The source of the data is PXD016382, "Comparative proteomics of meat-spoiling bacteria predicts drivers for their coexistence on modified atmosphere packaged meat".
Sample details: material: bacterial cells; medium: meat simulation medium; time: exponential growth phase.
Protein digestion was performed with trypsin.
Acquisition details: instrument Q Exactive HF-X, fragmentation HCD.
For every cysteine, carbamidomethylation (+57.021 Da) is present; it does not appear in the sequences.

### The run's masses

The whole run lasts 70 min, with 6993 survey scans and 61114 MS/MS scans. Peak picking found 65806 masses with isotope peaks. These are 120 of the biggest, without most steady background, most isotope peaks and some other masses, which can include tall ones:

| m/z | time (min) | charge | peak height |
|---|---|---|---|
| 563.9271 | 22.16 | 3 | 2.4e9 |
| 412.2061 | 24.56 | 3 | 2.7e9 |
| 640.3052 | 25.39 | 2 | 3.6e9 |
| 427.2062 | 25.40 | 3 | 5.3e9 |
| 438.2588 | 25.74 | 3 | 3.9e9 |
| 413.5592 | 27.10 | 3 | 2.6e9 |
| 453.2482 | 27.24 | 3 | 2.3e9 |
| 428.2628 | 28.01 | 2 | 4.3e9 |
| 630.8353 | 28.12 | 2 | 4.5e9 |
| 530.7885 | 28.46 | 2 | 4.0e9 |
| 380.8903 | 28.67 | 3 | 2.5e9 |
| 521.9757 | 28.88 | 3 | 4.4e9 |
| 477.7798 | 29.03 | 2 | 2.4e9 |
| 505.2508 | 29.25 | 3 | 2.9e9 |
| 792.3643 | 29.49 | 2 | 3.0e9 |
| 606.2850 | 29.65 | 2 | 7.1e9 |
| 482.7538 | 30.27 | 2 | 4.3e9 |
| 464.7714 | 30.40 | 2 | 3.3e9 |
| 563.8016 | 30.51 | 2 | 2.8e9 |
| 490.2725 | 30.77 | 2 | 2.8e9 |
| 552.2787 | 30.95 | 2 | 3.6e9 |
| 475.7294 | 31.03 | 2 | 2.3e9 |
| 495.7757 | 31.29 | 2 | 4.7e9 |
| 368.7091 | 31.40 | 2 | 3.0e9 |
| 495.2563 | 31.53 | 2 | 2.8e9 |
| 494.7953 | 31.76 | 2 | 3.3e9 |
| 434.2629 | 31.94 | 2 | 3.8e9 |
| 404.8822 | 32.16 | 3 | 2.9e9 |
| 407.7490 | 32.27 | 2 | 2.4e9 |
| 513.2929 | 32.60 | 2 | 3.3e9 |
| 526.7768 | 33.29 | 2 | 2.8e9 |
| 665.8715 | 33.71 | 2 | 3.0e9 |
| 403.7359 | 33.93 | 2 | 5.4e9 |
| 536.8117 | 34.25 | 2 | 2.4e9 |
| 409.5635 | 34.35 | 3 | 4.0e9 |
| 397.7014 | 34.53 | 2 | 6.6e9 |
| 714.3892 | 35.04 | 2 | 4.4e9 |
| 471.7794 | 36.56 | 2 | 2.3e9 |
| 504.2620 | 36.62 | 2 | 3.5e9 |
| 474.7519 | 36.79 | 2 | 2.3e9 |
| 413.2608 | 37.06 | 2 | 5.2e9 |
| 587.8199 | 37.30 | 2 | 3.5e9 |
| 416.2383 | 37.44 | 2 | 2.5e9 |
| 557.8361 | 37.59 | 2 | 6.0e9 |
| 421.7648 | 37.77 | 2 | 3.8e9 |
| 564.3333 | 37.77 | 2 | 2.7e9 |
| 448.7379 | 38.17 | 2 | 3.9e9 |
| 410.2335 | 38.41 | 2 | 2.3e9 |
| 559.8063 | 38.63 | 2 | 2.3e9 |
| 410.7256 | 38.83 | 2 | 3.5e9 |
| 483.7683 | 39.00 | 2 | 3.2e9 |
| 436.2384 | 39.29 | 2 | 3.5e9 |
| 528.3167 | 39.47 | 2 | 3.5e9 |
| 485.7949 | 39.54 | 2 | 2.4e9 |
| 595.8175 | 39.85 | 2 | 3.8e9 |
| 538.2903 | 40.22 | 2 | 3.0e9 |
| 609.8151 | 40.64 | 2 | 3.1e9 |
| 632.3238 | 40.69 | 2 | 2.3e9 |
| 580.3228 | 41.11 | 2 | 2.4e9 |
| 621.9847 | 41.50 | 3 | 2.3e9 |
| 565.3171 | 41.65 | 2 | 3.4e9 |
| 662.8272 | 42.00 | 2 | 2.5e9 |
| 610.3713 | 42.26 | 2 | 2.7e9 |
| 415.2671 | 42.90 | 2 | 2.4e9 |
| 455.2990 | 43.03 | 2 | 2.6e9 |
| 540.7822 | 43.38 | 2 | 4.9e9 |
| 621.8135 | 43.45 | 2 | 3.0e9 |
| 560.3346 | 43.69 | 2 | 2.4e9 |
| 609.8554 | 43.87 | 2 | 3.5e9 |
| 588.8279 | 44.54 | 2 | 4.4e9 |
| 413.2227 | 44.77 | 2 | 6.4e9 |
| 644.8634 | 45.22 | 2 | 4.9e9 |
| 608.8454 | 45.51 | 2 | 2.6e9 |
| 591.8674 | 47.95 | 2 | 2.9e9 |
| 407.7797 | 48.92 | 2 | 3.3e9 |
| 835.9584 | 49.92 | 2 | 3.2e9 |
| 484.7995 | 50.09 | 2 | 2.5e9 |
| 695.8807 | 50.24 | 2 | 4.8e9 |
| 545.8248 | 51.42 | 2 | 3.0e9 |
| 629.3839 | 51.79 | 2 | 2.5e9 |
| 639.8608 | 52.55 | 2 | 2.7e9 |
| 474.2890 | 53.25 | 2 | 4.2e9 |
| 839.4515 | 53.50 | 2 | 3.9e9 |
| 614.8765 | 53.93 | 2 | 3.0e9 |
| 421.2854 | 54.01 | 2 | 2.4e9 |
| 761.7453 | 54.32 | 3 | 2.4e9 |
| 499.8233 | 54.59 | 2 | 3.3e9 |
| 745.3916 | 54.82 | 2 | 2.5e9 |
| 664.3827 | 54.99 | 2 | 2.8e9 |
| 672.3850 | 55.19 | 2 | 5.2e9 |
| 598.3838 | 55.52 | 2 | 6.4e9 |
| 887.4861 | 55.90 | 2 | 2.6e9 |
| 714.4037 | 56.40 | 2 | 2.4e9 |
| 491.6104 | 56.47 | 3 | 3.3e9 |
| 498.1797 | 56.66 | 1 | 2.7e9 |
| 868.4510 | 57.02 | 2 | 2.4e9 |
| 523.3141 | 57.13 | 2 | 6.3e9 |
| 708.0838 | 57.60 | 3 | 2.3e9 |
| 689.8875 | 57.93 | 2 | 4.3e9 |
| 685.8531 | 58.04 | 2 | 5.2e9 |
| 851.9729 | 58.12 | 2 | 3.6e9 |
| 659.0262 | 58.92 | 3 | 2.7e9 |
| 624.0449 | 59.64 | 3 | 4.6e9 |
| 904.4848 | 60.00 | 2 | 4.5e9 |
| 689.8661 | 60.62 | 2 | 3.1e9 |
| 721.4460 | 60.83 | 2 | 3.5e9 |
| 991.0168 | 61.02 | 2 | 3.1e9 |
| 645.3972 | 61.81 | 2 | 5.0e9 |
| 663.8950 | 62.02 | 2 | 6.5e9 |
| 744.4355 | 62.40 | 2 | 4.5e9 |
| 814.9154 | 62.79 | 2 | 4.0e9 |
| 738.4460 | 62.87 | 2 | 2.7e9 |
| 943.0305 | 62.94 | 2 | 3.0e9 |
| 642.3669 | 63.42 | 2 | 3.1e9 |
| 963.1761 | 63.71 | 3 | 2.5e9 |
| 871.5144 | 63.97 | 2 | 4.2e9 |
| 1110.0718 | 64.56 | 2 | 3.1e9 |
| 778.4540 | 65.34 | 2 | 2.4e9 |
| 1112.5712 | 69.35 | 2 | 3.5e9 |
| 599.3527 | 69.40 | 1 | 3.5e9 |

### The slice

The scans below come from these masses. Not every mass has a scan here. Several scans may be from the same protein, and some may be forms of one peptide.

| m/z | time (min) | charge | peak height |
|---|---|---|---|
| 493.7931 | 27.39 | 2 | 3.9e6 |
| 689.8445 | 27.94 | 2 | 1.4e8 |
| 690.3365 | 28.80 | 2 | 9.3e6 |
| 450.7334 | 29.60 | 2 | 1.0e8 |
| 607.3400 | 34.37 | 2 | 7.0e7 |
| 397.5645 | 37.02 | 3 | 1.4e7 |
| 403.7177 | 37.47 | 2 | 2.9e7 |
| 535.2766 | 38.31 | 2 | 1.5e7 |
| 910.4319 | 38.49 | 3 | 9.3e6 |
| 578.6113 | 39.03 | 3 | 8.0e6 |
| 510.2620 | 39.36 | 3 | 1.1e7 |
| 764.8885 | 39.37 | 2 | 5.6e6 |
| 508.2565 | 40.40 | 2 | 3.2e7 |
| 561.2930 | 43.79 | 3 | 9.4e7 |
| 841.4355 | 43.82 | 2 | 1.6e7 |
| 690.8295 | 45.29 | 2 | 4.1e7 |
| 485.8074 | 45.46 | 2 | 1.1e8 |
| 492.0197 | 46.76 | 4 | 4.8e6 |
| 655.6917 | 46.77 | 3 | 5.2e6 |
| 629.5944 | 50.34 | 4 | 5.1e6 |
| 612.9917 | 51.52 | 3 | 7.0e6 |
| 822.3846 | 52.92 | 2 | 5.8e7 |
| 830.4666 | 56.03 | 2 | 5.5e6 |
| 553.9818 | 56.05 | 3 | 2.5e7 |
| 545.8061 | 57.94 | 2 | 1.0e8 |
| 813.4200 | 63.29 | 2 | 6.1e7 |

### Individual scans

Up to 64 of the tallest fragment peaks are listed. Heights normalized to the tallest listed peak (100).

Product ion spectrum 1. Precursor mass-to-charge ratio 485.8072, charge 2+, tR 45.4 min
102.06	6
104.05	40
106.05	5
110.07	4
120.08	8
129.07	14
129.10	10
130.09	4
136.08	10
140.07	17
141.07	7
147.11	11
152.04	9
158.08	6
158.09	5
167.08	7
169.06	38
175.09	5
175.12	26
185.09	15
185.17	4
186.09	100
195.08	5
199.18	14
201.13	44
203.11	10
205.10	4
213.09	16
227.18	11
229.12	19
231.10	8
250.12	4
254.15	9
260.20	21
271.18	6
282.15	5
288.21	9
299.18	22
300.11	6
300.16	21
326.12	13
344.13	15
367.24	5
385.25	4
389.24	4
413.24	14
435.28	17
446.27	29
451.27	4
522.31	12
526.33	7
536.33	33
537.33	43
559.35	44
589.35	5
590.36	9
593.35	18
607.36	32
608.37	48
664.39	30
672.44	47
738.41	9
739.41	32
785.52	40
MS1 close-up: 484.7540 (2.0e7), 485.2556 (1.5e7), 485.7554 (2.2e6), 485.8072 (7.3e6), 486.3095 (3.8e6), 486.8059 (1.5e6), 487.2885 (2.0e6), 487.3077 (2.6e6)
Annotated peaks:
y1 +K	147.11
y2 +L	260.20
y3 +E	389.24
y4 +G	446.27
y5 +I	559.35
y6 +I	672.44
y7 +I	785.52
b2 +GQ	186.09
b3 +I	299.18
y1-H2O	129.10
y1-NH3	130.09
b2-NH3	169.06
b3-NH3	282.15
a2	158.09
a3	271.18
int. IGE	300.16
int. IIGE	413.24
immonium E	102.06
Best hit: GQIIIGELK
Match confidence: 0.99

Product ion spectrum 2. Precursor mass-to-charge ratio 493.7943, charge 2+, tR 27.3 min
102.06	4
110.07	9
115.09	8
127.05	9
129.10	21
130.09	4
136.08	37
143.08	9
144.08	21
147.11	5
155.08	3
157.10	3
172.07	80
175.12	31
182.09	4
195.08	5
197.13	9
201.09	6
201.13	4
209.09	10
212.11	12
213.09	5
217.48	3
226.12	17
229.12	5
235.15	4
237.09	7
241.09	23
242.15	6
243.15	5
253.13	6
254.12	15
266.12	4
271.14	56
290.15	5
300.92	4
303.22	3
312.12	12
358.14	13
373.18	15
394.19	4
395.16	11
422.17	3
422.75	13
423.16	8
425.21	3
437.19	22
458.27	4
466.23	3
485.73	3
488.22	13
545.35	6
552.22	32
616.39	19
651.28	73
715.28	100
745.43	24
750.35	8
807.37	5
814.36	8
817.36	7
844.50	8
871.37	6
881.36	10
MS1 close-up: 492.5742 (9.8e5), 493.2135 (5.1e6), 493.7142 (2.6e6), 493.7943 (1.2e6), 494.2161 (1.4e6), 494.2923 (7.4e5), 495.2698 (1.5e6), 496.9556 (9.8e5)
Annotated peaks:
y1 +R	175.12
y2 +K	303.22
y4 +EI	545.35
y5 +A	616.39
y6 +E	745.43
y7 +V	844.50
y7++	422.75
y8++ +A	458.27
b2 +AA	143.08
b3 +V	242.15
a2	115.09
immonium E	102.06
Best hit: AAVEAEIKR
Match confidence: 0.90
Likely interfering peptide: NGVYDM(+15.99)DR (2+, m/z 493.21): b2 172.07, b3 271.14, y2 290.15, y3 437.19, y4 552.22, y5 715.28, y6 814.36, y7 871.37

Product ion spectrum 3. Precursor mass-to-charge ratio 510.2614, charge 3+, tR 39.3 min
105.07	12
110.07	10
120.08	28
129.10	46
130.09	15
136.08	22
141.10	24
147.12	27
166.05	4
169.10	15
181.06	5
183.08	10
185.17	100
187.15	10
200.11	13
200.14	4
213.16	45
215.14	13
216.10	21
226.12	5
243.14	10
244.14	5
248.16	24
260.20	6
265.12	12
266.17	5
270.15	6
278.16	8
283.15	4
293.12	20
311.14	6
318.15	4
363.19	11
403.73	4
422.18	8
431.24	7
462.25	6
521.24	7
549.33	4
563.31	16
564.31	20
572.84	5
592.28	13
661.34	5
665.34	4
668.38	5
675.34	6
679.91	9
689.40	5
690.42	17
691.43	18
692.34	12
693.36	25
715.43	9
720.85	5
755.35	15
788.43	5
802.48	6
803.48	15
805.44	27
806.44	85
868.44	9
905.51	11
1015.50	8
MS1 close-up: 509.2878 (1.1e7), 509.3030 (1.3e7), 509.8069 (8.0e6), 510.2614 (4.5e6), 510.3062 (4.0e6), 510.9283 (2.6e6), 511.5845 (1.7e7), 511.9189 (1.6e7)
Annotated peaks:
y1 +K	147.12
y2 +M	278.16
y4 +NE	521.24
y5 +A	592.28
y6 +Y	755.35
y7 +L	868.44
y8 +F	1015.50
y11++ +ADK	665.34
b2 +AQ	200.11
b6	661.34
y1-H2O	129.10
y1-NH3	130.09
y12-NH3++	720.85
b2-NH3	183.08
immonium F	120.08
immonium Y	136.08
Best hit: AQADKFLYANEMK
Match confidence: 0.99

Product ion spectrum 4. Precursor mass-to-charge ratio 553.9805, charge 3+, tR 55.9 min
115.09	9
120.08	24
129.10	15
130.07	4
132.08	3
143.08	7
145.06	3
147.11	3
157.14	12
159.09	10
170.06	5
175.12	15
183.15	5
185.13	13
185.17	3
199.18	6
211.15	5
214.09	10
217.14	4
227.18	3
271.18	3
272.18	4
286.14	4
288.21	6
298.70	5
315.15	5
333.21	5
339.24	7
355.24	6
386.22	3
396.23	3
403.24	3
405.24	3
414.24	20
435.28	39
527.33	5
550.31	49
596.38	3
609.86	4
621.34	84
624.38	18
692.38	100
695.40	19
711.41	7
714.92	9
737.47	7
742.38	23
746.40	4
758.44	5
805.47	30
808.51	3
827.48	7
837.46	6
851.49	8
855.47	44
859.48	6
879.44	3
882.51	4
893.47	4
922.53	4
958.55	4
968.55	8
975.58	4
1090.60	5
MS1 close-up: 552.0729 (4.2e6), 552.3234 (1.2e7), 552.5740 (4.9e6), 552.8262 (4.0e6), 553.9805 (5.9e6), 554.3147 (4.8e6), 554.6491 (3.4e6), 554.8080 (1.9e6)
Annotated peaks:
y1 +R	175.12
y2 +L	288.21
y3 +F	435.28
y4 +D	550.31
y5 +A	621.34
y6 +A	692.38
y7 +L	805.47
y7++	403.24
y9 +GI	975.58
y10 +D	1090.60
y11++ +K	609.86
y13++ +PL	714.92
y14++ +S	758.44
b2 +GS	145.06
b8	742.38
b9 +I	855.47
b10 +L	968.55
y2-NH3	271.18
y9-NH3	958.55
b3-H2O	214.09
b9-H2O	837.46
a9	827.48
int. AA-CO	115.09
int. AA	143.08
int. LA-CO	157.14
int. PL-CO	183.15
int. LA	185.13
int. IL-CO	199.18
int. PL	211.15
int. IL	227.18
int. DGI	286.14
int. PLK	339.24
int. GILA	355.24
int. LKDG	414.24
int. PLKDGI	624.38
immonium F	120.08
Best hit: GSSPLKDGILAADFLR
Match confidence: 0.99
Likely interfering peptide: WAGVPFYIR (2+, m/z 554.81): b3 315.15, y5 695.40, y7 851.49, y8 922.53

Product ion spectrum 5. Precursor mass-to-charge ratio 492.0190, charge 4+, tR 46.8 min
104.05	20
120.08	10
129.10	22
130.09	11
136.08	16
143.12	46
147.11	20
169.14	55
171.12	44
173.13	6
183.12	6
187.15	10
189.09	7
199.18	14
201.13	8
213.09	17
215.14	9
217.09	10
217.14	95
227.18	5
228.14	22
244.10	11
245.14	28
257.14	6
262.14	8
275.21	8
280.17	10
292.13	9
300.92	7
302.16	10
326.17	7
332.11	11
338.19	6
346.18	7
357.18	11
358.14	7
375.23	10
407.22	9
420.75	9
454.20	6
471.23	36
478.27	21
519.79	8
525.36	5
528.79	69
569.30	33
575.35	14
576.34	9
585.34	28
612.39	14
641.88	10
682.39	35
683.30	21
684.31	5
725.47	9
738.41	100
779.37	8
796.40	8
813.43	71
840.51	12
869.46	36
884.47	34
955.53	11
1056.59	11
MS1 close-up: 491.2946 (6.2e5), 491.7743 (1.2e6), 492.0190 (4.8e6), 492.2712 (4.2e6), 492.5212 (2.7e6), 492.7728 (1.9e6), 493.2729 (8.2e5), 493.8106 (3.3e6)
Annotated peaks:
y1 +K	147.11
y2 +K	275.21
y4 +HL	525.36
y5 +S	612.39
y6 +L	725.47
y7 +D	840.51
y7++	420.75
y8 +D	955.53
y8++	478.27
y9 +T	1056.59
y9++	528.79
y10++ +L	585.34
y11++ +L	641.88
y15++	869.46
b2 +IN	228.14
b3 +E	357.18
b4 +N	471.23
b6 +PD	683.30
b7 +L	796.40
y1-H2O	129.10
y1-NH3	130.09
y9-H2O++	519.79
y10-H2O++	576.34
b4-NH3	454.20
b7-NH3	779.37
int. PDL	326.17
int. TDD	332.11
int. LSH	338.19
int. NEN	358.14
Best hit: INENPDLLTDDLSHLKK
Match confidence: 0.99
Likely interfering peptide: VAMLSFSTK (2+, m/z 492.27): b2 171.12, b3 302.16, y5 569.30, y6 682.39, y7 813.43, y8 884.47

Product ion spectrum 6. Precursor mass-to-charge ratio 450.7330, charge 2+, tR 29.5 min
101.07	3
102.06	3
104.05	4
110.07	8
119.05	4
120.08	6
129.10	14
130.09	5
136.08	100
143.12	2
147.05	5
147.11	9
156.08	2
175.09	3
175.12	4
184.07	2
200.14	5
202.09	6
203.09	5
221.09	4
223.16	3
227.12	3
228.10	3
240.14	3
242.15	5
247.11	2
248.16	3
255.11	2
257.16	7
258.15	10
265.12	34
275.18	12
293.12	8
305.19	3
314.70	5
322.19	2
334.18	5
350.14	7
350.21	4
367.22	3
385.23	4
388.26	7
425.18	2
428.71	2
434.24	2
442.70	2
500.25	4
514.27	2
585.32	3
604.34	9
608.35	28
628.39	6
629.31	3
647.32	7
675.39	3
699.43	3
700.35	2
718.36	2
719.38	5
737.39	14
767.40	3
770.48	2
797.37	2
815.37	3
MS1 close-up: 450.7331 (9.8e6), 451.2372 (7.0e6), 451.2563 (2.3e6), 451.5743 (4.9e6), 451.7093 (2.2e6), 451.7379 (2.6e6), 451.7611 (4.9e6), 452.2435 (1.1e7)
Annotated peaks:
y1 +K	147.11
y2 +Q	275.18
y3 +I	388.26
y5 +GY	608.35
y6 +E	737.39
b2 +YE	293.12
b3 +G	350.14
y1-H2O	129.10
y1-NH3	130.09
y2-H2O	257.16
y2-NH3	258.15
y6-H2O	719.38
a2	265.12
int. GY	221.09
int. IQ	242.15
int. GYI	334.18
immonium Q	101.07
immonium E	102.06
immonium Y	136.08
Best hit: YEGYIQK
Match confidence: 0.99
Likely interfering peptide: AKADQAYGLESAK (3+, m/z 451.24): b2 200.14, y3 305.19, b5 514.27, y6 604.34, y7 767.40

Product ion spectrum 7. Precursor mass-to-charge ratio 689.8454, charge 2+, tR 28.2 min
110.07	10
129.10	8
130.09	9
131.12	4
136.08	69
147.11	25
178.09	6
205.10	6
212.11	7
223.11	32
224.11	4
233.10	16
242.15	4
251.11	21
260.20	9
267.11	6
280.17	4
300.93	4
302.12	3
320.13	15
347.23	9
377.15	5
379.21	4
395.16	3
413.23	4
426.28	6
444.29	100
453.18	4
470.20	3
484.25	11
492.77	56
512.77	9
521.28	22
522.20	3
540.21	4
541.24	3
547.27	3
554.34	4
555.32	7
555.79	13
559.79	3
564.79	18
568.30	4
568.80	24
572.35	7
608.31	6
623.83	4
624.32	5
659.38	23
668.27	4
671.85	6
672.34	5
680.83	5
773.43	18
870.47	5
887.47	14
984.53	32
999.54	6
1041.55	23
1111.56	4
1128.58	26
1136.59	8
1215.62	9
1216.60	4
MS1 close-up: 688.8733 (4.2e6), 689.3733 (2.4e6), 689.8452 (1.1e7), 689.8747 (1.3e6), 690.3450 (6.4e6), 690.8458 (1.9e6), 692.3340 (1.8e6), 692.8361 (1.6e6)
Annotated peaks:
y1 +K	147.11
y2 +I	260.20
y3 +S	347.23
y4 +P	444.29
y5 +Q	572.35
y6 +S	659.38
y7 +N	773.43
y8 +N	887.47
y9 +P	984.53
y9++	492.77
y10 +G	1041.55
y10++	521.28
y11 +S	1128.58
y11++	564.79
y12 +S	1215.62
y12++	608.31
b2 +YS	251.11
b4 +SG	395.16
y1-H2O	129.10
y1-NH3	130.09
y4-H2O	426.28
y5-H2O	554.34
y5-NH3	555.32
y9-NH3++	484.25
y10-NH3++	512.77
y11-NH3	1111.56
y11-H2O++	555.79
b2-H2O	233.10
b3-H2O	320.13
b4-H2O	377.15
a2	223.11
prec-H2O++	680.83
int. PN	212.11
immonium Y	136.08
Best hit: YSSGPNNSQPSIK
Match confidence: 0.99

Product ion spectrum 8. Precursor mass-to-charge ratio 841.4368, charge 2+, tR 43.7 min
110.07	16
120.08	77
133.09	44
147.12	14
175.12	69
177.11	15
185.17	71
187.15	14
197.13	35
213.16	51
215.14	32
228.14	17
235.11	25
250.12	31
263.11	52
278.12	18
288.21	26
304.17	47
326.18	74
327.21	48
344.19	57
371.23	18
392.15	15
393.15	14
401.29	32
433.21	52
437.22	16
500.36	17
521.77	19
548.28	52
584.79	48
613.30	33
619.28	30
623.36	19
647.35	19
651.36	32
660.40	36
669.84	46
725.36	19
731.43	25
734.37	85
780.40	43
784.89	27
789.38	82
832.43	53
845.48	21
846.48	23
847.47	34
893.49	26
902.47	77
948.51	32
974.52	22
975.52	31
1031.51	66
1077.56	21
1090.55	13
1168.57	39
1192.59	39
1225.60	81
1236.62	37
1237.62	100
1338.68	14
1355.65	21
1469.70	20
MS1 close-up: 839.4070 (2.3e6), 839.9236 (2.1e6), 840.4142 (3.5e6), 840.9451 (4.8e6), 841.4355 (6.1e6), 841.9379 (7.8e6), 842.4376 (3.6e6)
Annotated peaks:
y1 +R	175.12
y2 +E	304.17
y3 +E	433.21
y5 +AD	619.28
y7 +GL	789.38
y8 +L	902.47
y9 +E	1031.51
y10 +H	1168.57
y10++	584.79
y11 +G	1225.60
y11++	613.30
y12 +I	1338.68
y12++	669.84
y13++ +E	734.37
y14++ +T	784.89
b2 +LT	215.14
b3 +E	344.19
b6 +IGH	651.36
b7 +E	780.40
b8 +L	893.49
y13-H2O++	725.36
b2-H2O	197.13
b3-H2O	326.18
a2	187.15
a6	623.36
prec-H2O++	832.43
int. EIGH	437.22
immonium H	110.07
Best hit: LTEIGHELGLADEER
Match confidence: 0.99

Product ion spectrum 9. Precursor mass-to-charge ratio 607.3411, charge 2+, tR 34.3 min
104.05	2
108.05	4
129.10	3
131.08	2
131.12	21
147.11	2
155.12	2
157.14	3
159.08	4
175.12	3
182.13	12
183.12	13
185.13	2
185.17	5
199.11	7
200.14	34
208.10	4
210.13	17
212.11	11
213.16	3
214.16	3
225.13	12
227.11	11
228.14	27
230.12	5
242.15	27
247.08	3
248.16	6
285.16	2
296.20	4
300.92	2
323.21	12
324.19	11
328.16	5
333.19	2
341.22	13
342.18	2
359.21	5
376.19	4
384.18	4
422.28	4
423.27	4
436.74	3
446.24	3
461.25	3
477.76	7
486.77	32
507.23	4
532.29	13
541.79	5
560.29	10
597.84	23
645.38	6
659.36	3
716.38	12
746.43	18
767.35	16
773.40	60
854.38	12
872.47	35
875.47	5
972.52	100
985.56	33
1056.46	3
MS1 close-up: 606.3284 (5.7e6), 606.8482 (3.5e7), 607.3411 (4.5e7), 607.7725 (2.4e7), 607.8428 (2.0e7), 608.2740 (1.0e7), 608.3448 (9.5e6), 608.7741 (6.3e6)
Annotated peaks:
y1 +R	175.12
y3 +AS	333.19
y4 +Q	461.25
y5 +A	532.29
y6 +I	645.38
y7 +T	746.43
y8 +E	875.47
y9 +P	972.52
y9++	486.77
b2 +IQ	242.15
y9-H2O++	477.76
y10-H2O++	541.79
b2-NH3	225.13
a2	214.16
int. PET	328.16
Best hit: IQPETIAQASR
Match confidence: 0.99
Likely interfering peptide: QVIVGGVNSPSR (2+, m/z 606.85): b2 228.14, b3 341.22, y3 359.21, y4 446.24, y5 560.29, y6 659.36, y7 716.38, y8 773.40, y9 872.47

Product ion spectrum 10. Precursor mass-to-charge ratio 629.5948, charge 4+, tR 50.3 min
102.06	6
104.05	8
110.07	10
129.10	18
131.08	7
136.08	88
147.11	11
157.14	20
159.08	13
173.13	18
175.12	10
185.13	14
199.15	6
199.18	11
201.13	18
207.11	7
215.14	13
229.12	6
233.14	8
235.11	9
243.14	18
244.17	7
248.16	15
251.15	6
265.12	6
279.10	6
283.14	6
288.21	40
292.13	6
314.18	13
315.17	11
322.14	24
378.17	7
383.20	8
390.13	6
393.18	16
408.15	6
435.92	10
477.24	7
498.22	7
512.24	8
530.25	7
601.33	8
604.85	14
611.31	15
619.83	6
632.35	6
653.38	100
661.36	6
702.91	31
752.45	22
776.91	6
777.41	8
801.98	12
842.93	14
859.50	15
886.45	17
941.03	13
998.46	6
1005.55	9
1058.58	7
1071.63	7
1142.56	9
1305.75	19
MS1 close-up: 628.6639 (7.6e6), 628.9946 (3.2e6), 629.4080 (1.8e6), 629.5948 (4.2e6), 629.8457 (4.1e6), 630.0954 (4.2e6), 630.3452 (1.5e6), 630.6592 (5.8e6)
Annotated peaks:
y1 +K	147.11
y2 +T	248.16
y9	1071.63
y10++ +H	604.85
y11 +P	1305.75
y11++	653.38
y11+++	435.92
y12++ +V	702.91
y13++ +V	752.45
y14++ +V	801.98
y15++ +D	859.50
y16++ +Y	941.03
y17++ +E	1005.55
b2 +TG	159.08
b3 +Y	322.14
b4 +A	393.18
y1-H2O	129.10
a2	131.08
int. AI-CO	157.14
int. SL-CO	173.13
int. AI	185.13
int. VV	199.15
int. SL	201.13
int. IE-CO	215.14
int. IE	243.14
int. YD	279.10
int. GYA	292.13
int. AIE	314.18
int. YDV	378.17
int. EYD-H2O	390.13
int. EYD	408.15
int. YAIE	477.24
immonium E	102.06
immonium H	110.07
immonium Y	136.08
Best hit: TGYAIEYDVVVPHQLRPSLETK
Match confidence: 0.99

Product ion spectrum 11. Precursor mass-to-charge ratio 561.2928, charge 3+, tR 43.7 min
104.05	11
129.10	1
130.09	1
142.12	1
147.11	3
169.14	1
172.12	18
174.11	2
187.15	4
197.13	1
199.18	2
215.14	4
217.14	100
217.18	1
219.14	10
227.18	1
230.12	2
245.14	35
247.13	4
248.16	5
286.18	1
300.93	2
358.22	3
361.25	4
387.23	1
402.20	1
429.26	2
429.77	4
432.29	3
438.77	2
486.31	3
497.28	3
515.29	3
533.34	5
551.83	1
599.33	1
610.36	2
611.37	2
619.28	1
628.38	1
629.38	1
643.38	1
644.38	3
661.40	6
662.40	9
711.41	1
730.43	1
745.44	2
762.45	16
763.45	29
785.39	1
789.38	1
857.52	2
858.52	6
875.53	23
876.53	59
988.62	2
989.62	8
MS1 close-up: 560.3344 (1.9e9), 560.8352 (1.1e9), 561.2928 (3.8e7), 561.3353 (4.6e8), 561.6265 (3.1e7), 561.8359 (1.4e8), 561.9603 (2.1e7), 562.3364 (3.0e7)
Same neutral mass as scan 8, in a different charge state and at about the same time. The peaks in common include that scan's b2, y5 and y7.
Annotated peaks:
y5	619.28
y7 +GL	789.38
b2 +LT	215.14
b2-H2O	197.13
a2	187.15
Best hit: LTEIGHELGLADEER
Match confidence: 0.60

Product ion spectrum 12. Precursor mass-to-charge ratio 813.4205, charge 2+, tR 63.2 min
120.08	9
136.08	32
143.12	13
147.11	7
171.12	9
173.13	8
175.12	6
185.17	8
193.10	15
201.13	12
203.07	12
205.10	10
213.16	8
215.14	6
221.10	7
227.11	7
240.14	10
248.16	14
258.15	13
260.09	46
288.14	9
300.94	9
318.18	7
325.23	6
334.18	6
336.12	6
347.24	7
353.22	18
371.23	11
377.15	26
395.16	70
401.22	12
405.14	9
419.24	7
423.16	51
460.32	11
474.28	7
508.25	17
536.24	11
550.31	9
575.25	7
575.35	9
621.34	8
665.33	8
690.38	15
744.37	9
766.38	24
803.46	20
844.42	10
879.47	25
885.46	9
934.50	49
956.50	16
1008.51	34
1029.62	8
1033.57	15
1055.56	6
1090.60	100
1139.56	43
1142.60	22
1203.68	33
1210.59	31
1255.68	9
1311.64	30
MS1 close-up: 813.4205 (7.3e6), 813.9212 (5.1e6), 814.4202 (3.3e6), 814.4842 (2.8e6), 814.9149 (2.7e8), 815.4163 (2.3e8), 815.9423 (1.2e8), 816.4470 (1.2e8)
Annotated peaks:
y1 +K	147.11
y2 +T	248.16
y3 +V	347.24
y4 +L	460.32
y5 +D	575.35
y6 +D	690.38
y7 +I	803.46
y8 +M	934.50
y9 +V	1033.57
y10 +G	1090.60
y11 +I	1203.68
b2 +SD	203.07
b3 +G	260.09
b4 +Y	423.16
b5 +I	536.24
b4-H2O	405.14
b6-H2O	575.25
a4	395.16
a5	508.25
int. VT-CO	173.13
int. LV-CO	185.17
int. GY-CO	193.10
int. VT	201.13
int. LV	213.16
int. GY	221.10
int. GVM	288.14
int. GYI	334.18
int. DGY	336.12
int. IGVM	401.22
immonium Y	136.08
Best hit: SDGYIGVMIDDLVTK
Match confidence: 0.99
Likely interfering peptide: GISLISVATYFNVNK (2+, m/z 813.46): b2 171.12, b3 258.15, b4 371.23, y4 474.28, y7 885.46, y8 956.50, y9 1055.56, y10 1142.60, y11 1255.68

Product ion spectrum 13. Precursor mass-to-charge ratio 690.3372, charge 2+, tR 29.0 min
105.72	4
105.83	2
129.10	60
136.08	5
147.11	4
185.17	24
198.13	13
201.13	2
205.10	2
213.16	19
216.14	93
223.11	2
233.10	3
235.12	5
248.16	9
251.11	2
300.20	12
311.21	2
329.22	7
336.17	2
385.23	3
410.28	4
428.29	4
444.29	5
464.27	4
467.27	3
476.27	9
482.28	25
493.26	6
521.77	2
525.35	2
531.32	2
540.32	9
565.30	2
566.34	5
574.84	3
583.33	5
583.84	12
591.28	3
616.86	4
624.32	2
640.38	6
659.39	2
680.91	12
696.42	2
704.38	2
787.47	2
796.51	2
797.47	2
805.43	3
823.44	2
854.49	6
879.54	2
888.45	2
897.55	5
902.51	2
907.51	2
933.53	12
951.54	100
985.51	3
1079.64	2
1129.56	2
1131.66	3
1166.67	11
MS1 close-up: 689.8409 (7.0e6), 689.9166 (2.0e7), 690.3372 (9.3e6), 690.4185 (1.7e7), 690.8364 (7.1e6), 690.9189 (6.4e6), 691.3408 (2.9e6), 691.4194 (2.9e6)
Annotated peaks:
y1 +K	147.11
y4 +PSI	444.29
y6 +SQ	659.39
y8 +NN(+0.98)	888.45
y9 +P	985.51
y9++	493.26
y10++ +G	521.77
y11 +S	1129.56
b2 +YS	251.11
y1-H2O	129.10
y3-H2O	329.22
b2-H2O	233.10
a2	223.11
immonium Y	136.08
Best hit: YSSGPNN(+0.98)SQPSIK
Match confidence: 0.45
Other candidates: YSSGPN(+0.98)NSQPSIK (0.35)
The site of the modification is ambiguous.

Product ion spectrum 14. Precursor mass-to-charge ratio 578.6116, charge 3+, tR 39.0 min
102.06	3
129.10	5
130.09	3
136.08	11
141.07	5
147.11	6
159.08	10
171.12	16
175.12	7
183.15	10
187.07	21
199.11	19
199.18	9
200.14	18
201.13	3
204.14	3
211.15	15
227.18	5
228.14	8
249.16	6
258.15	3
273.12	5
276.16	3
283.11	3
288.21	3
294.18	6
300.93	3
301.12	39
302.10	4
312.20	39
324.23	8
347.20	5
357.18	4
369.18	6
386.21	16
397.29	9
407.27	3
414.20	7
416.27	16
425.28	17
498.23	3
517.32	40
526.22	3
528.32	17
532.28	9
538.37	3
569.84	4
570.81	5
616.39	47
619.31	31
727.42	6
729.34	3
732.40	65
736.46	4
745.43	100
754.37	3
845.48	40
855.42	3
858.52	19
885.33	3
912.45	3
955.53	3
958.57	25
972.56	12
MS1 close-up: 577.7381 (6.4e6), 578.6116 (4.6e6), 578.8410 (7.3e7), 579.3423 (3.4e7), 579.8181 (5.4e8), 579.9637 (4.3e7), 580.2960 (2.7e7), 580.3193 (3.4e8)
Annotated peaks:
y1 +K	147.11
y2 +E	276.16
y12++	729.34
y1-NH3	130.09
y2-H2O	258.15
a2	249.16
immonium Y	136.08
Best hit: LYDEGMITKDEYEK
Match confidence: 0.60

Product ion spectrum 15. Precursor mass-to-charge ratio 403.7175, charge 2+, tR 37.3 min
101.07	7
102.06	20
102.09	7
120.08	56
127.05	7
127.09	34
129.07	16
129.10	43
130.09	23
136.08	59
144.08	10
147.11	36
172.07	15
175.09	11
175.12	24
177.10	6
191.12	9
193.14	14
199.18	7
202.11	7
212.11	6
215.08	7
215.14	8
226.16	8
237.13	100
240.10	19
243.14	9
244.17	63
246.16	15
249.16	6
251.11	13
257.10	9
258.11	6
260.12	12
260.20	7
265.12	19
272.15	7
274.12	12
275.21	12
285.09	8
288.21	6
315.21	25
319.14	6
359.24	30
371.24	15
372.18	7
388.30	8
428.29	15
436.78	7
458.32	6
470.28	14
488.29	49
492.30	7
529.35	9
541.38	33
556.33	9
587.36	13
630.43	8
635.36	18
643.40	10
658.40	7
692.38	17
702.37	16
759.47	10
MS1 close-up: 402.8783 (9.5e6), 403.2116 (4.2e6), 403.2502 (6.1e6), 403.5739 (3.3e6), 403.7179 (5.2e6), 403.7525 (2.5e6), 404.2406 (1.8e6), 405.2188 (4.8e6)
Annotated peaks:
y1 +R	175.12
y2 +A	246.16
y3 +L	359.24
y4 +E	488.29
y5 +F	635.36
y6 +G	692.38
b2 +NG	172.07
b3 +F	319.14
y4-H2O	470.28
a2	144.08
immonium E	102.06
immonium F	120.08
Best hit: NGFELAR
Match confidence: 0.99

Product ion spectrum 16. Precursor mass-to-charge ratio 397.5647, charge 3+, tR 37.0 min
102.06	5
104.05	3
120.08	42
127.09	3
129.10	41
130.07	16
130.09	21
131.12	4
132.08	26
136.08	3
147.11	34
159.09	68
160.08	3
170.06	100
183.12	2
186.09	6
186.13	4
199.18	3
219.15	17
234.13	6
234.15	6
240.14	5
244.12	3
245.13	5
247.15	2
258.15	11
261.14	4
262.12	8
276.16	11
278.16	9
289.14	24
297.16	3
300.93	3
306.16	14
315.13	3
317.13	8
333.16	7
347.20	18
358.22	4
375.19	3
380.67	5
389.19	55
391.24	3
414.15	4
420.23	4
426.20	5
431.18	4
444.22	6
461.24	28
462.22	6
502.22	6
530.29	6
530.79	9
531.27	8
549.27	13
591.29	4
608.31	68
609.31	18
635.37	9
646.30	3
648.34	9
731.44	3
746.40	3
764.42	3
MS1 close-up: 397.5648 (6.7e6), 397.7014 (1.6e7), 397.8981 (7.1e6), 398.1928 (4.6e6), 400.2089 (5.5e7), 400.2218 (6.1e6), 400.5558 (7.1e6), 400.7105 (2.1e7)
Annotated peaks:
y1 +K	147.11
y2 +M	278.16
y3 +I	391.24
y5 +PF	635.37
y1-NH3	130.09
y4-NH3++	261.14
y6-H2O	746.40
y9-H2O++	530.29
y9-NH3++	530.79
immonium M	104.05
immonium F	120.08
Best hit: IQGKEPFIMK
Match confidence: 0.90

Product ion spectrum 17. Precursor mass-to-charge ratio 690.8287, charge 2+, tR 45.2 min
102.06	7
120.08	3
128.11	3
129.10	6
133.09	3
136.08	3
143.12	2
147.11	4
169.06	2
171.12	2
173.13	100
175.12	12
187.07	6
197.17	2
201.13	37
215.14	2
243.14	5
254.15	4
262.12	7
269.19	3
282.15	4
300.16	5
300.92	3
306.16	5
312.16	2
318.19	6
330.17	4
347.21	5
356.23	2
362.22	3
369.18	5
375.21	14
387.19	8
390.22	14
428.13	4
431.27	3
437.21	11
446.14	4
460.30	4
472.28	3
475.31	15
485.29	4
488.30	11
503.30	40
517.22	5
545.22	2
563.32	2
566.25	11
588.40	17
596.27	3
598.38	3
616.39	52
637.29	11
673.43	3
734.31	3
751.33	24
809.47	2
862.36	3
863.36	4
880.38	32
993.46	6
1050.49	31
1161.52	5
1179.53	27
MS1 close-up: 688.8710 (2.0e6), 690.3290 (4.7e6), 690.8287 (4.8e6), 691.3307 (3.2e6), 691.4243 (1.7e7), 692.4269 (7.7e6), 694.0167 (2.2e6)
Annotated peaks:
y1 +R	175.12
y2 +M	306.16
y3 +M	437.21
y4 +E	566.25
y5 +A	637.29
y6 +N	751.33
y7 +E	880.38
y8 +L	993.46
y9 +G	1050.49
y10 +E	1179.53
b2 +SI	201.13
b3 +E	330.17
b4 +G	387.19
y6-NH3	734.31
y7-H2O	862.36
y7-NH3	863.36
y10-H2O	1161.52
b3-H2O	312.16
b4-H2O	369.18
a2	173.13
int. GL-CO	143.12
int. EG-H2O	169.06
int. GL	171.12
int. EG	187.07
int. IE-CO	215.14
int. IE	243.14
int. IEG-H2O	282.15
int. IEG	300.16
immonium E	102.06
Best hit: SIEGLENAEMMR as its M+1 isotope
Match confidence: 0.99

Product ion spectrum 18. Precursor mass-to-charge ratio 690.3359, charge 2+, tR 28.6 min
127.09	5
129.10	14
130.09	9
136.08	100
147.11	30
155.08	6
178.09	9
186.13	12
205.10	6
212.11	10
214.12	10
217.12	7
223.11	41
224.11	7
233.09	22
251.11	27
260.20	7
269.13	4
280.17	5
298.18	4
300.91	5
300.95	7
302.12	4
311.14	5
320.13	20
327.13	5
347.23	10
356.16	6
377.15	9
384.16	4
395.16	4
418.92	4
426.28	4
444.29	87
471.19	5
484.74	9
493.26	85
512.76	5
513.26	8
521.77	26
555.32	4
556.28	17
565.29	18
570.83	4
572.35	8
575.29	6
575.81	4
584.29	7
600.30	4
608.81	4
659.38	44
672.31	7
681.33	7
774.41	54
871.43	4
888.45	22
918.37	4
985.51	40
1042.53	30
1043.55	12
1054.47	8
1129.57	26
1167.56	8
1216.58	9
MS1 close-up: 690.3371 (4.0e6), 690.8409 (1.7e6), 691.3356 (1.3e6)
Against scan 7, the neutral mass is about 0.98 Da heavier. The peaks in common include scan 7's b2, b4, y1, y2, y3, y4, y5 and y6. Moved by the same mass, divided by the ion's charge: scan 7's y7 to 774.41, y8 to 888.45, y9 to 985.51, y9++ to 493.26, y10 to 1042.53.
Annotated peaks:
y1 +K	147.11
y2 +I	260.20
y3 +S	347.23
y4 +P	444.29
y5 +Q	572.35
y6 +S	659.38
y7 +N(+0.98)	774.41
y8 +N	888.45
y9 +P	985.51
y9++	493.26
y10 +G	1042.53
y10++	521.77
y11 +S	1129.57
y11++	565.29
y12++ +S	608.81
b2 +YS	251.11
b4 +SG	395.16
y1-H2O	129.10
y1-NH3	130.09
y4-H2O	426.28
y5-NH3	555.32
y8-NH3	871.43
y9-NH3++	484.74
y10-H2O++	512.76
y10-NH3++	513.26
y11-H2O++	556.28
b2-H2O	233.09
b3-H2O	320.13
b4-H2O	377.15
b9-H2O	918.37
a2	223.11
prec-H2O++	681.33
int. GP-CO	127.09
int. GP	155.08
int. PN	212.11
int. GPN	269.13
int. PSI-H2O	280.17
int. PSI	298.18
int. PNN(+0.98)	327.13
int. SGPN	356.16
int. GPNN(+0.98)	384.16
immonium Y	136.08
Best hit: YSSGPNN(+0.98)SQPSIK
Match confidence: 0.95

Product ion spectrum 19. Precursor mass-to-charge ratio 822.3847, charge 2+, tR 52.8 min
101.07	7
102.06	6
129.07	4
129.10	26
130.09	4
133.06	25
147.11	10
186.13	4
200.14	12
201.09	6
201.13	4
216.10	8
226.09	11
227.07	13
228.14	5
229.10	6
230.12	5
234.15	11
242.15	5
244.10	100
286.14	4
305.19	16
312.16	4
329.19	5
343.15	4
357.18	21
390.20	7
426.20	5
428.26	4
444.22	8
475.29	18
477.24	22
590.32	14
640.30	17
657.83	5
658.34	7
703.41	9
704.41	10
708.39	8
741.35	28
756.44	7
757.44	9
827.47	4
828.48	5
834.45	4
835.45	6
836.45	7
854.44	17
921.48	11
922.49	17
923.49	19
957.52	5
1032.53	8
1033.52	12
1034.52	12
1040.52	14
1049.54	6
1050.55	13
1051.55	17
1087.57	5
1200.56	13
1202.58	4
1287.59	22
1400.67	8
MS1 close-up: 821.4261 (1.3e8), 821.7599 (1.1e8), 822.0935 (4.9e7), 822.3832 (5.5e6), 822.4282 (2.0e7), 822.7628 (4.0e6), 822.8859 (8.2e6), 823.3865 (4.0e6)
Annotated peaks:
y1 +K	147.11
y3 +NE	390.20
y4 +S	477.24
y5 +Y	640.30
y6 +T	741.35
y7 +L	854.44
y8 +W	1040.52
y9 +C	1200.56
y10 +S	1287.59
y11 +L	1400.67
b2 +DQ	244.10
b3 +L	357.18
b4 +S	444.22
y1-H2O	129.10
y1-NH3	130.09
b2-H2O	226.09
b2-NH3	227.07
b4-H2O	426.20
a2	216.10
a3	329.19
int. LS	201.13
int. QL	242.15
immonium Q	101.07
immonium E	102.06
Best hit: DQLSCWLTYSNEK
Match confidence: 0.99
Likely interfering peptide: AKVETQVAEENNVQSMIDGLASK (3+, m/z 821.09): b2 200.14, y2 234.15, y3 305.19, b4 428.26, y5 475.29, y6 590.32, y7 703.41, b8 827.47, y8 834.45, y9 921.48, y10 1049.54

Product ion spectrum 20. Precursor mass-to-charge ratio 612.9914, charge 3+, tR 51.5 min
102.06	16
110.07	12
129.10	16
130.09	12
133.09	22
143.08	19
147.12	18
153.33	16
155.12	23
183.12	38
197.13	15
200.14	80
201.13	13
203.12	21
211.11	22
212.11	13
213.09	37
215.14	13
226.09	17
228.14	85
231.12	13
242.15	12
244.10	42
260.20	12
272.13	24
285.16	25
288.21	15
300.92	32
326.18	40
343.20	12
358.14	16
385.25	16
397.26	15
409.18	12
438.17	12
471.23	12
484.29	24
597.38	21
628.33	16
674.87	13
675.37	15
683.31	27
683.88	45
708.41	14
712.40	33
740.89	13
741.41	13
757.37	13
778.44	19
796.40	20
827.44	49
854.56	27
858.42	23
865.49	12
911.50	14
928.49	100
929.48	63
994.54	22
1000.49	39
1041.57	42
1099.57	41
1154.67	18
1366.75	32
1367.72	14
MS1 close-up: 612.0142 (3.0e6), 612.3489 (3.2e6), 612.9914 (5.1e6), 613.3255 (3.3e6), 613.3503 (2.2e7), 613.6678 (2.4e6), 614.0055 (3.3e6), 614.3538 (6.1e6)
Relative to scan 5, the neutral mass is about 128.09 Da lighter. Shared peaks include scan 5's b2, b4, b6, b7 and y1. Moved by the same mass: that scan's y4 to 397.26 (y3 here), y5 to 484.29 (y4 here), y6 to 597.38 (y5 here), y7 to 712.40 (y6 here), y8 to 827.44 (y7 here).
Annotated peaks:
y1 +K	147.12
y2 +L	260.20
y3 +H	397.26
y4 +S	484.29
y5 +L	597.38
y6 +D	712.40
y7 +D	827.44
y8 +T	928.49
y9 +L	1041.57
y10 +L	1154.67
y12 +PD	1366.75
y12++	683.88
y13++ +N	740.89
b2 +IN	228.14
b4 +EN	471.23
b6 +PD	683.31
b7 +L	796.40
y1-H2O	129.10
y1-NH3	130.09
y12-H2O++	674.87
y12-NH3++	675.37
b2-NH3	211.11
a2	200.14
int. LS-H2O	183.12
int. LT-H2O	197.13
int. LS	201.13
int. NP	212.11
int. PD	213.09
int. LT	215.14
int. NE-H2O	226.09
int. NE	244.10
int. PDL	326.18
int. NEN	358.14
immonium E	102.06
immonium H	110.07
Best hit: INENPDLLTDDLSHLK
Match confidence: 0.99
Likely interfering peptide: NLGIQTIVAATESGHTAR (3+, m/z 613.67): b3 285.16, y7 757.37, y8 858.42, y10 1000.49, y11 1099.57

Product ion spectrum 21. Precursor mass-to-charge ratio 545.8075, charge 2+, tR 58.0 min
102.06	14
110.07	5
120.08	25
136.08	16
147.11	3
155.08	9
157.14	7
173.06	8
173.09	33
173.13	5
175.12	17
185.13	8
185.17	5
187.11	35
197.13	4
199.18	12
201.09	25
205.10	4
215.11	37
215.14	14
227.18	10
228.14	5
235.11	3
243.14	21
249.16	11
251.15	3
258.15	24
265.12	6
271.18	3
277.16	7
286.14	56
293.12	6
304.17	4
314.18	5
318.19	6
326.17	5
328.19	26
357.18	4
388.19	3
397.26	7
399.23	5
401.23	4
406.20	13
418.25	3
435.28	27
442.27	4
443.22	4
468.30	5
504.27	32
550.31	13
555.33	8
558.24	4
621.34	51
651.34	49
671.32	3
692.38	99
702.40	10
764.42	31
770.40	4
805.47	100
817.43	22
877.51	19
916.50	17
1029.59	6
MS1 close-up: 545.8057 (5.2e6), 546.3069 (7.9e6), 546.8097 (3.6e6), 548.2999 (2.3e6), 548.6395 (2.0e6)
Compared with scan 4, this peptide measures about 569.32 Da lighter. Recurring here: scan 4's y1, y3, y4, y5, y6 and y7. Moved by the same mass: that scan's b8 to 173.06 (b2 here), b9 to 286.14 (b3 here), b10 to 399.23 (b4 here).
Annotated peaks:
y1 +R	175.12
y3 +FL	435.28
y4 +D	550.31
y5 +A	621.34
y6 +A	692.38
y7 +L	805.47
b2 +DG	173.06
b3 +I	286.14
b4 +L	399.23
y2-NH3	271.18
y3-NH3	418.25
a3	258.15
int. LA-CO	157.14
int. LA	185.13
int. IL-CO	199.18
int. IL	227.18
immonium F	120.08
Best hit: DGILAADFLR
Match confidence: 0.99
Likely interfering peptide: AELEYLVDFSAHLK (3+, m/z 545.63): y1 147.11, b2 201.09, b3 314.18, y3 397.26, b4 443.22, y4 468.30, y5 555.33, y6 702.40, y7 817.43, y8 916.50, y9 1029.59

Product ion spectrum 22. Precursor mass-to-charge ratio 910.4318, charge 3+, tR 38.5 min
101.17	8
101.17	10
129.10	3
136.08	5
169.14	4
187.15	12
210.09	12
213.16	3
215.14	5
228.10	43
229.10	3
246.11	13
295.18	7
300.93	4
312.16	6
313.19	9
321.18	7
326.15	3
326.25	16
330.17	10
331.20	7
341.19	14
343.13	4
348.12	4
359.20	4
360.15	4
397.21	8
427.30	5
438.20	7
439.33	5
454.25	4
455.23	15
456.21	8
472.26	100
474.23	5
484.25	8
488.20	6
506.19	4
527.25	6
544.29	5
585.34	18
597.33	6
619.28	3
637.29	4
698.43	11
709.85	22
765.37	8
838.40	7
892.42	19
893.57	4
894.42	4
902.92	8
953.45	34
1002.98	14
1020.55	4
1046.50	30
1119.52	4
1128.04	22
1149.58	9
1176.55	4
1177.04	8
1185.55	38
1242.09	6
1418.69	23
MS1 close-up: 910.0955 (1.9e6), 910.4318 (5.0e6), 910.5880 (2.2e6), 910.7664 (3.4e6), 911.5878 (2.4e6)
Annotated peaks:
y3 +SYK	397.21
y4 +F	544.29
y8	1020.55
y9 +E	1149.58
y12 +PGD	1418.69
y12++	709.85
y14++ +EQ	838.40
y15++ +E	902.92
y16++ +T	953.45
y17++ +V	1002.98
y18++ +S	1046.50
y19++ +Y	1128.04
y20++ +D	1185.55
y21++ +I	1242.09
b3 +GST	246.11
b4 +I	359.20
b5 +D	474.23
b6 +Y	637.29
y1-H2O	129.10
y4-NH3	527.25
y13-NH3++	765.37
y19-NH3++	1119.52
y20-NH3++	1177.04
b3-H2O	228.10
b4-H2O	341.19
b5-H2O	456.21
b6-H2O	619.28
a4	331.20
int. TI-CO	187.15
int. TI	215.14
int. TID-H2O	312.16
int. TID	330.17
int. TEE	360.15
immonium Y	136.08
Best hit: GSTIDYSVTEEQPGDEKPNHFSYK as its M+1 isotope
Match confidence: 0.99

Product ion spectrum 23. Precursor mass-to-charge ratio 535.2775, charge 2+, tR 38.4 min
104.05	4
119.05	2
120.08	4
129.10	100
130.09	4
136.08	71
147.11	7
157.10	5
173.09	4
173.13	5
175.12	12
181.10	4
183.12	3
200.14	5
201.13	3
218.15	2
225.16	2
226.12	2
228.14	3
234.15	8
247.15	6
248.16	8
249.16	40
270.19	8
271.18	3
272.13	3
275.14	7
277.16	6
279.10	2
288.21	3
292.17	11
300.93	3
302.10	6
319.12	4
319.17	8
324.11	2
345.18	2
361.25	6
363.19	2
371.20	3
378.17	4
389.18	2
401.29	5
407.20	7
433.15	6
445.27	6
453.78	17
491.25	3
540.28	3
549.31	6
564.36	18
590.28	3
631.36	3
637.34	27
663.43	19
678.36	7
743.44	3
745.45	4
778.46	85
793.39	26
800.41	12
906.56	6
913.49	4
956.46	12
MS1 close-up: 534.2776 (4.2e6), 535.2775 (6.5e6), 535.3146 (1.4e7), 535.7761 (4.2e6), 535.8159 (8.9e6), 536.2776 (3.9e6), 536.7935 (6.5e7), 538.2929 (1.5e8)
Annotated peaks:
y1 +K	147.11
y2 +T	248.16
y3 +I	361.25
y5 +GM	549.31
y6 +E	678.36
y7 +D	793.39
y8 +Y	956.46
b2 +LY	277.16
y1-H2O	129.10
y1-NH3	130.09
a2	249.16
int. DEG	302.10
int. DEGM	433.15
immonium M	104.05
immonium Y	136.08
Best hit: LYDEGMITK
Match confidence: 0.90

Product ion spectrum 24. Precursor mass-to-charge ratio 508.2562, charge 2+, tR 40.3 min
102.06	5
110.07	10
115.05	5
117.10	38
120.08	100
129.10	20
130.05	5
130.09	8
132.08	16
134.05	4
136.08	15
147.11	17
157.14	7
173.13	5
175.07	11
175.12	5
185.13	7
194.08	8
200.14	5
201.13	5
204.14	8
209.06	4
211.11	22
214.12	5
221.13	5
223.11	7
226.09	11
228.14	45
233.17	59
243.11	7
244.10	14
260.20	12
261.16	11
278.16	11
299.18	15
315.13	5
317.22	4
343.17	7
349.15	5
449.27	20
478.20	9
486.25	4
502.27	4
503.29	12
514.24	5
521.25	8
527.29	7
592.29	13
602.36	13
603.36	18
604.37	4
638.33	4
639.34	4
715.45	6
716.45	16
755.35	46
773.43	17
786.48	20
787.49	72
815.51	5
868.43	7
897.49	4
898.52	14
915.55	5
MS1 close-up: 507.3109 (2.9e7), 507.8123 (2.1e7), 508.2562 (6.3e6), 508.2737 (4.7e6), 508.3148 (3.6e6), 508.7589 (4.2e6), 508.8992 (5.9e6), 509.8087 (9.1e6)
Against scan 3, this peptide measures about 513.26 Da lighter. Shared peaks include scan 3's y1, y2, y4, y5, y6 and y7.
Annotated peaks:
y1 +K	147.11
y2 +M	278.16
y4 +NE	521.25
y5 +A	592.29
y6 +Y	755.35
y7 +L	868.43
b2 +FL	261.16
y1-H2O	129.10
y1-NH3	130.09
a2	233.17
int. ANE	315.13
int. YAN	349.15
int. YANE	478.20
immonium E	102.06
immonium F	120.08
immonium Y	136.08
Best hit: FLYANEMK
Match confidence: 0.99
Likely interfering peptide: VQAIVNELK (2+, m/z 507.31): b2 228.14, y2 260.20, b3 299.18, y4 503.29, y5 602.36, y6 715.45, y7 786.48

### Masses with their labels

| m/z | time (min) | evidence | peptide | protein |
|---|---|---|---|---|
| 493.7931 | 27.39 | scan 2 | AAVEAEIKR | mnmG |
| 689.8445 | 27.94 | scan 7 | YSSGPNNSQPSIK | mnmG |
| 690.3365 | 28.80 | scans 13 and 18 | YSSGPNN(+0.98)SQPSIK | mnmG |
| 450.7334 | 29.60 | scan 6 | YEGYIQK | mnmG |
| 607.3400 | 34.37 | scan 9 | IQPETIAQASR | mnmG |
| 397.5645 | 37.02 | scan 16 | IQGKEPFIMK | mnmG |
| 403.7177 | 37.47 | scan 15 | NGFELAR | mnmG |
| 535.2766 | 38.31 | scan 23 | LYDEGMITK | SHOCT domain-containing protein (A0A7Z8G5A0) |
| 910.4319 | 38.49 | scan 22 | GSTIDYSVTEEQPGDEKPNHFSYK as its M+1 isotope | mnmG |
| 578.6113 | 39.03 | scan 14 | LYDEGMITKDEYEK (uncertain) | SHOCT domain-containing protein (A0A7Z8G5A0), if the peptide is right |
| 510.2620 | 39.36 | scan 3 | AQADKFLYANEMK | mnmG |
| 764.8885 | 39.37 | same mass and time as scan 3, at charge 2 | AQADKFLYANEMK | mnmG |
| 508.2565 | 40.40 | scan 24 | FLYANEMK | mnmG |
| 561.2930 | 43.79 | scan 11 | LTEIGHELGLADEER (uncertain) | mnmG, if the peptide is right |
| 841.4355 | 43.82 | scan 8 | LTEIGHELGLADEER | mnmG |
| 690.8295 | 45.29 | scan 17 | SIEGLENAEMMR as its M+1 isotope | mnmG |
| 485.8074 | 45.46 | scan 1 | GQIIIGELK | mnmG |
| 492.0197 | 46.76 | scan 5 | INENPDLLTDDLSHLKK | SHOCT domain-containing protein (A0A7Z8G5A0) |
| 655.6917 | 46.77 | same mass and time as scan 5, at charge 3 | INENPDLLTDDLSHLKK | SHOCT domain-containing protein (A0A7Z8G5A0) |
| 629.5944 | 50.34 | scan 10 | TGYAIEYDVVVPHQLRPSLETK | mnmG |
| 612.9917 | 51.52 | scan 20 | INENPDLLTDDLSHLK | SHOCT domain-containing protein (A0A7Z8G5A0) |
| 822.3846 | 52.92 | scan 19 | DQLSCWLTYSNEK | mnmG |
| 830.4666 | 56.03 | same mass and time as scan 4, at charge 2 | GSSPLKDGILAADFLR | mnmG |
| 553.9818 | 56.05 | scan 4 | GSSPLKDGILAADFLR | mnmG |
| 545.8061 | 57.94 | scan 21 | DGILAADFLR | mnmG |
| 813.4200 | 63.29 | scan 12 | SDGYIGVMIDDLVTK | mnmG |

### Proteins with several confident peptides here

- Scans 1, 2, 3, 4, 6, 7, 8, 9, 10, 12, 13, 15, 16, 17, 18, 19, 21, 22 and 24: 17 peptides of tRNA uridine 5-carboxymethylaminomethyl modification enzyme MnmG (mnmG, A0AAW8RDJ3). These scans cover residues 99-111, 163-184, 192-198, 209-232, 241-253, 330-363, 398-407, 409-423, 451-465, 474-482, 502-517, 550-556 and 595-605 of its 631 residues. Scan 11 may belong here too.
- Scans 5, 20 and 23: 3 peptides of SHOCT domain-containing protein (CKN69_05790, A0A7Z8G5A0). These scans cover residues 127-152 of its 165 residues. Scan 14 may belong here too.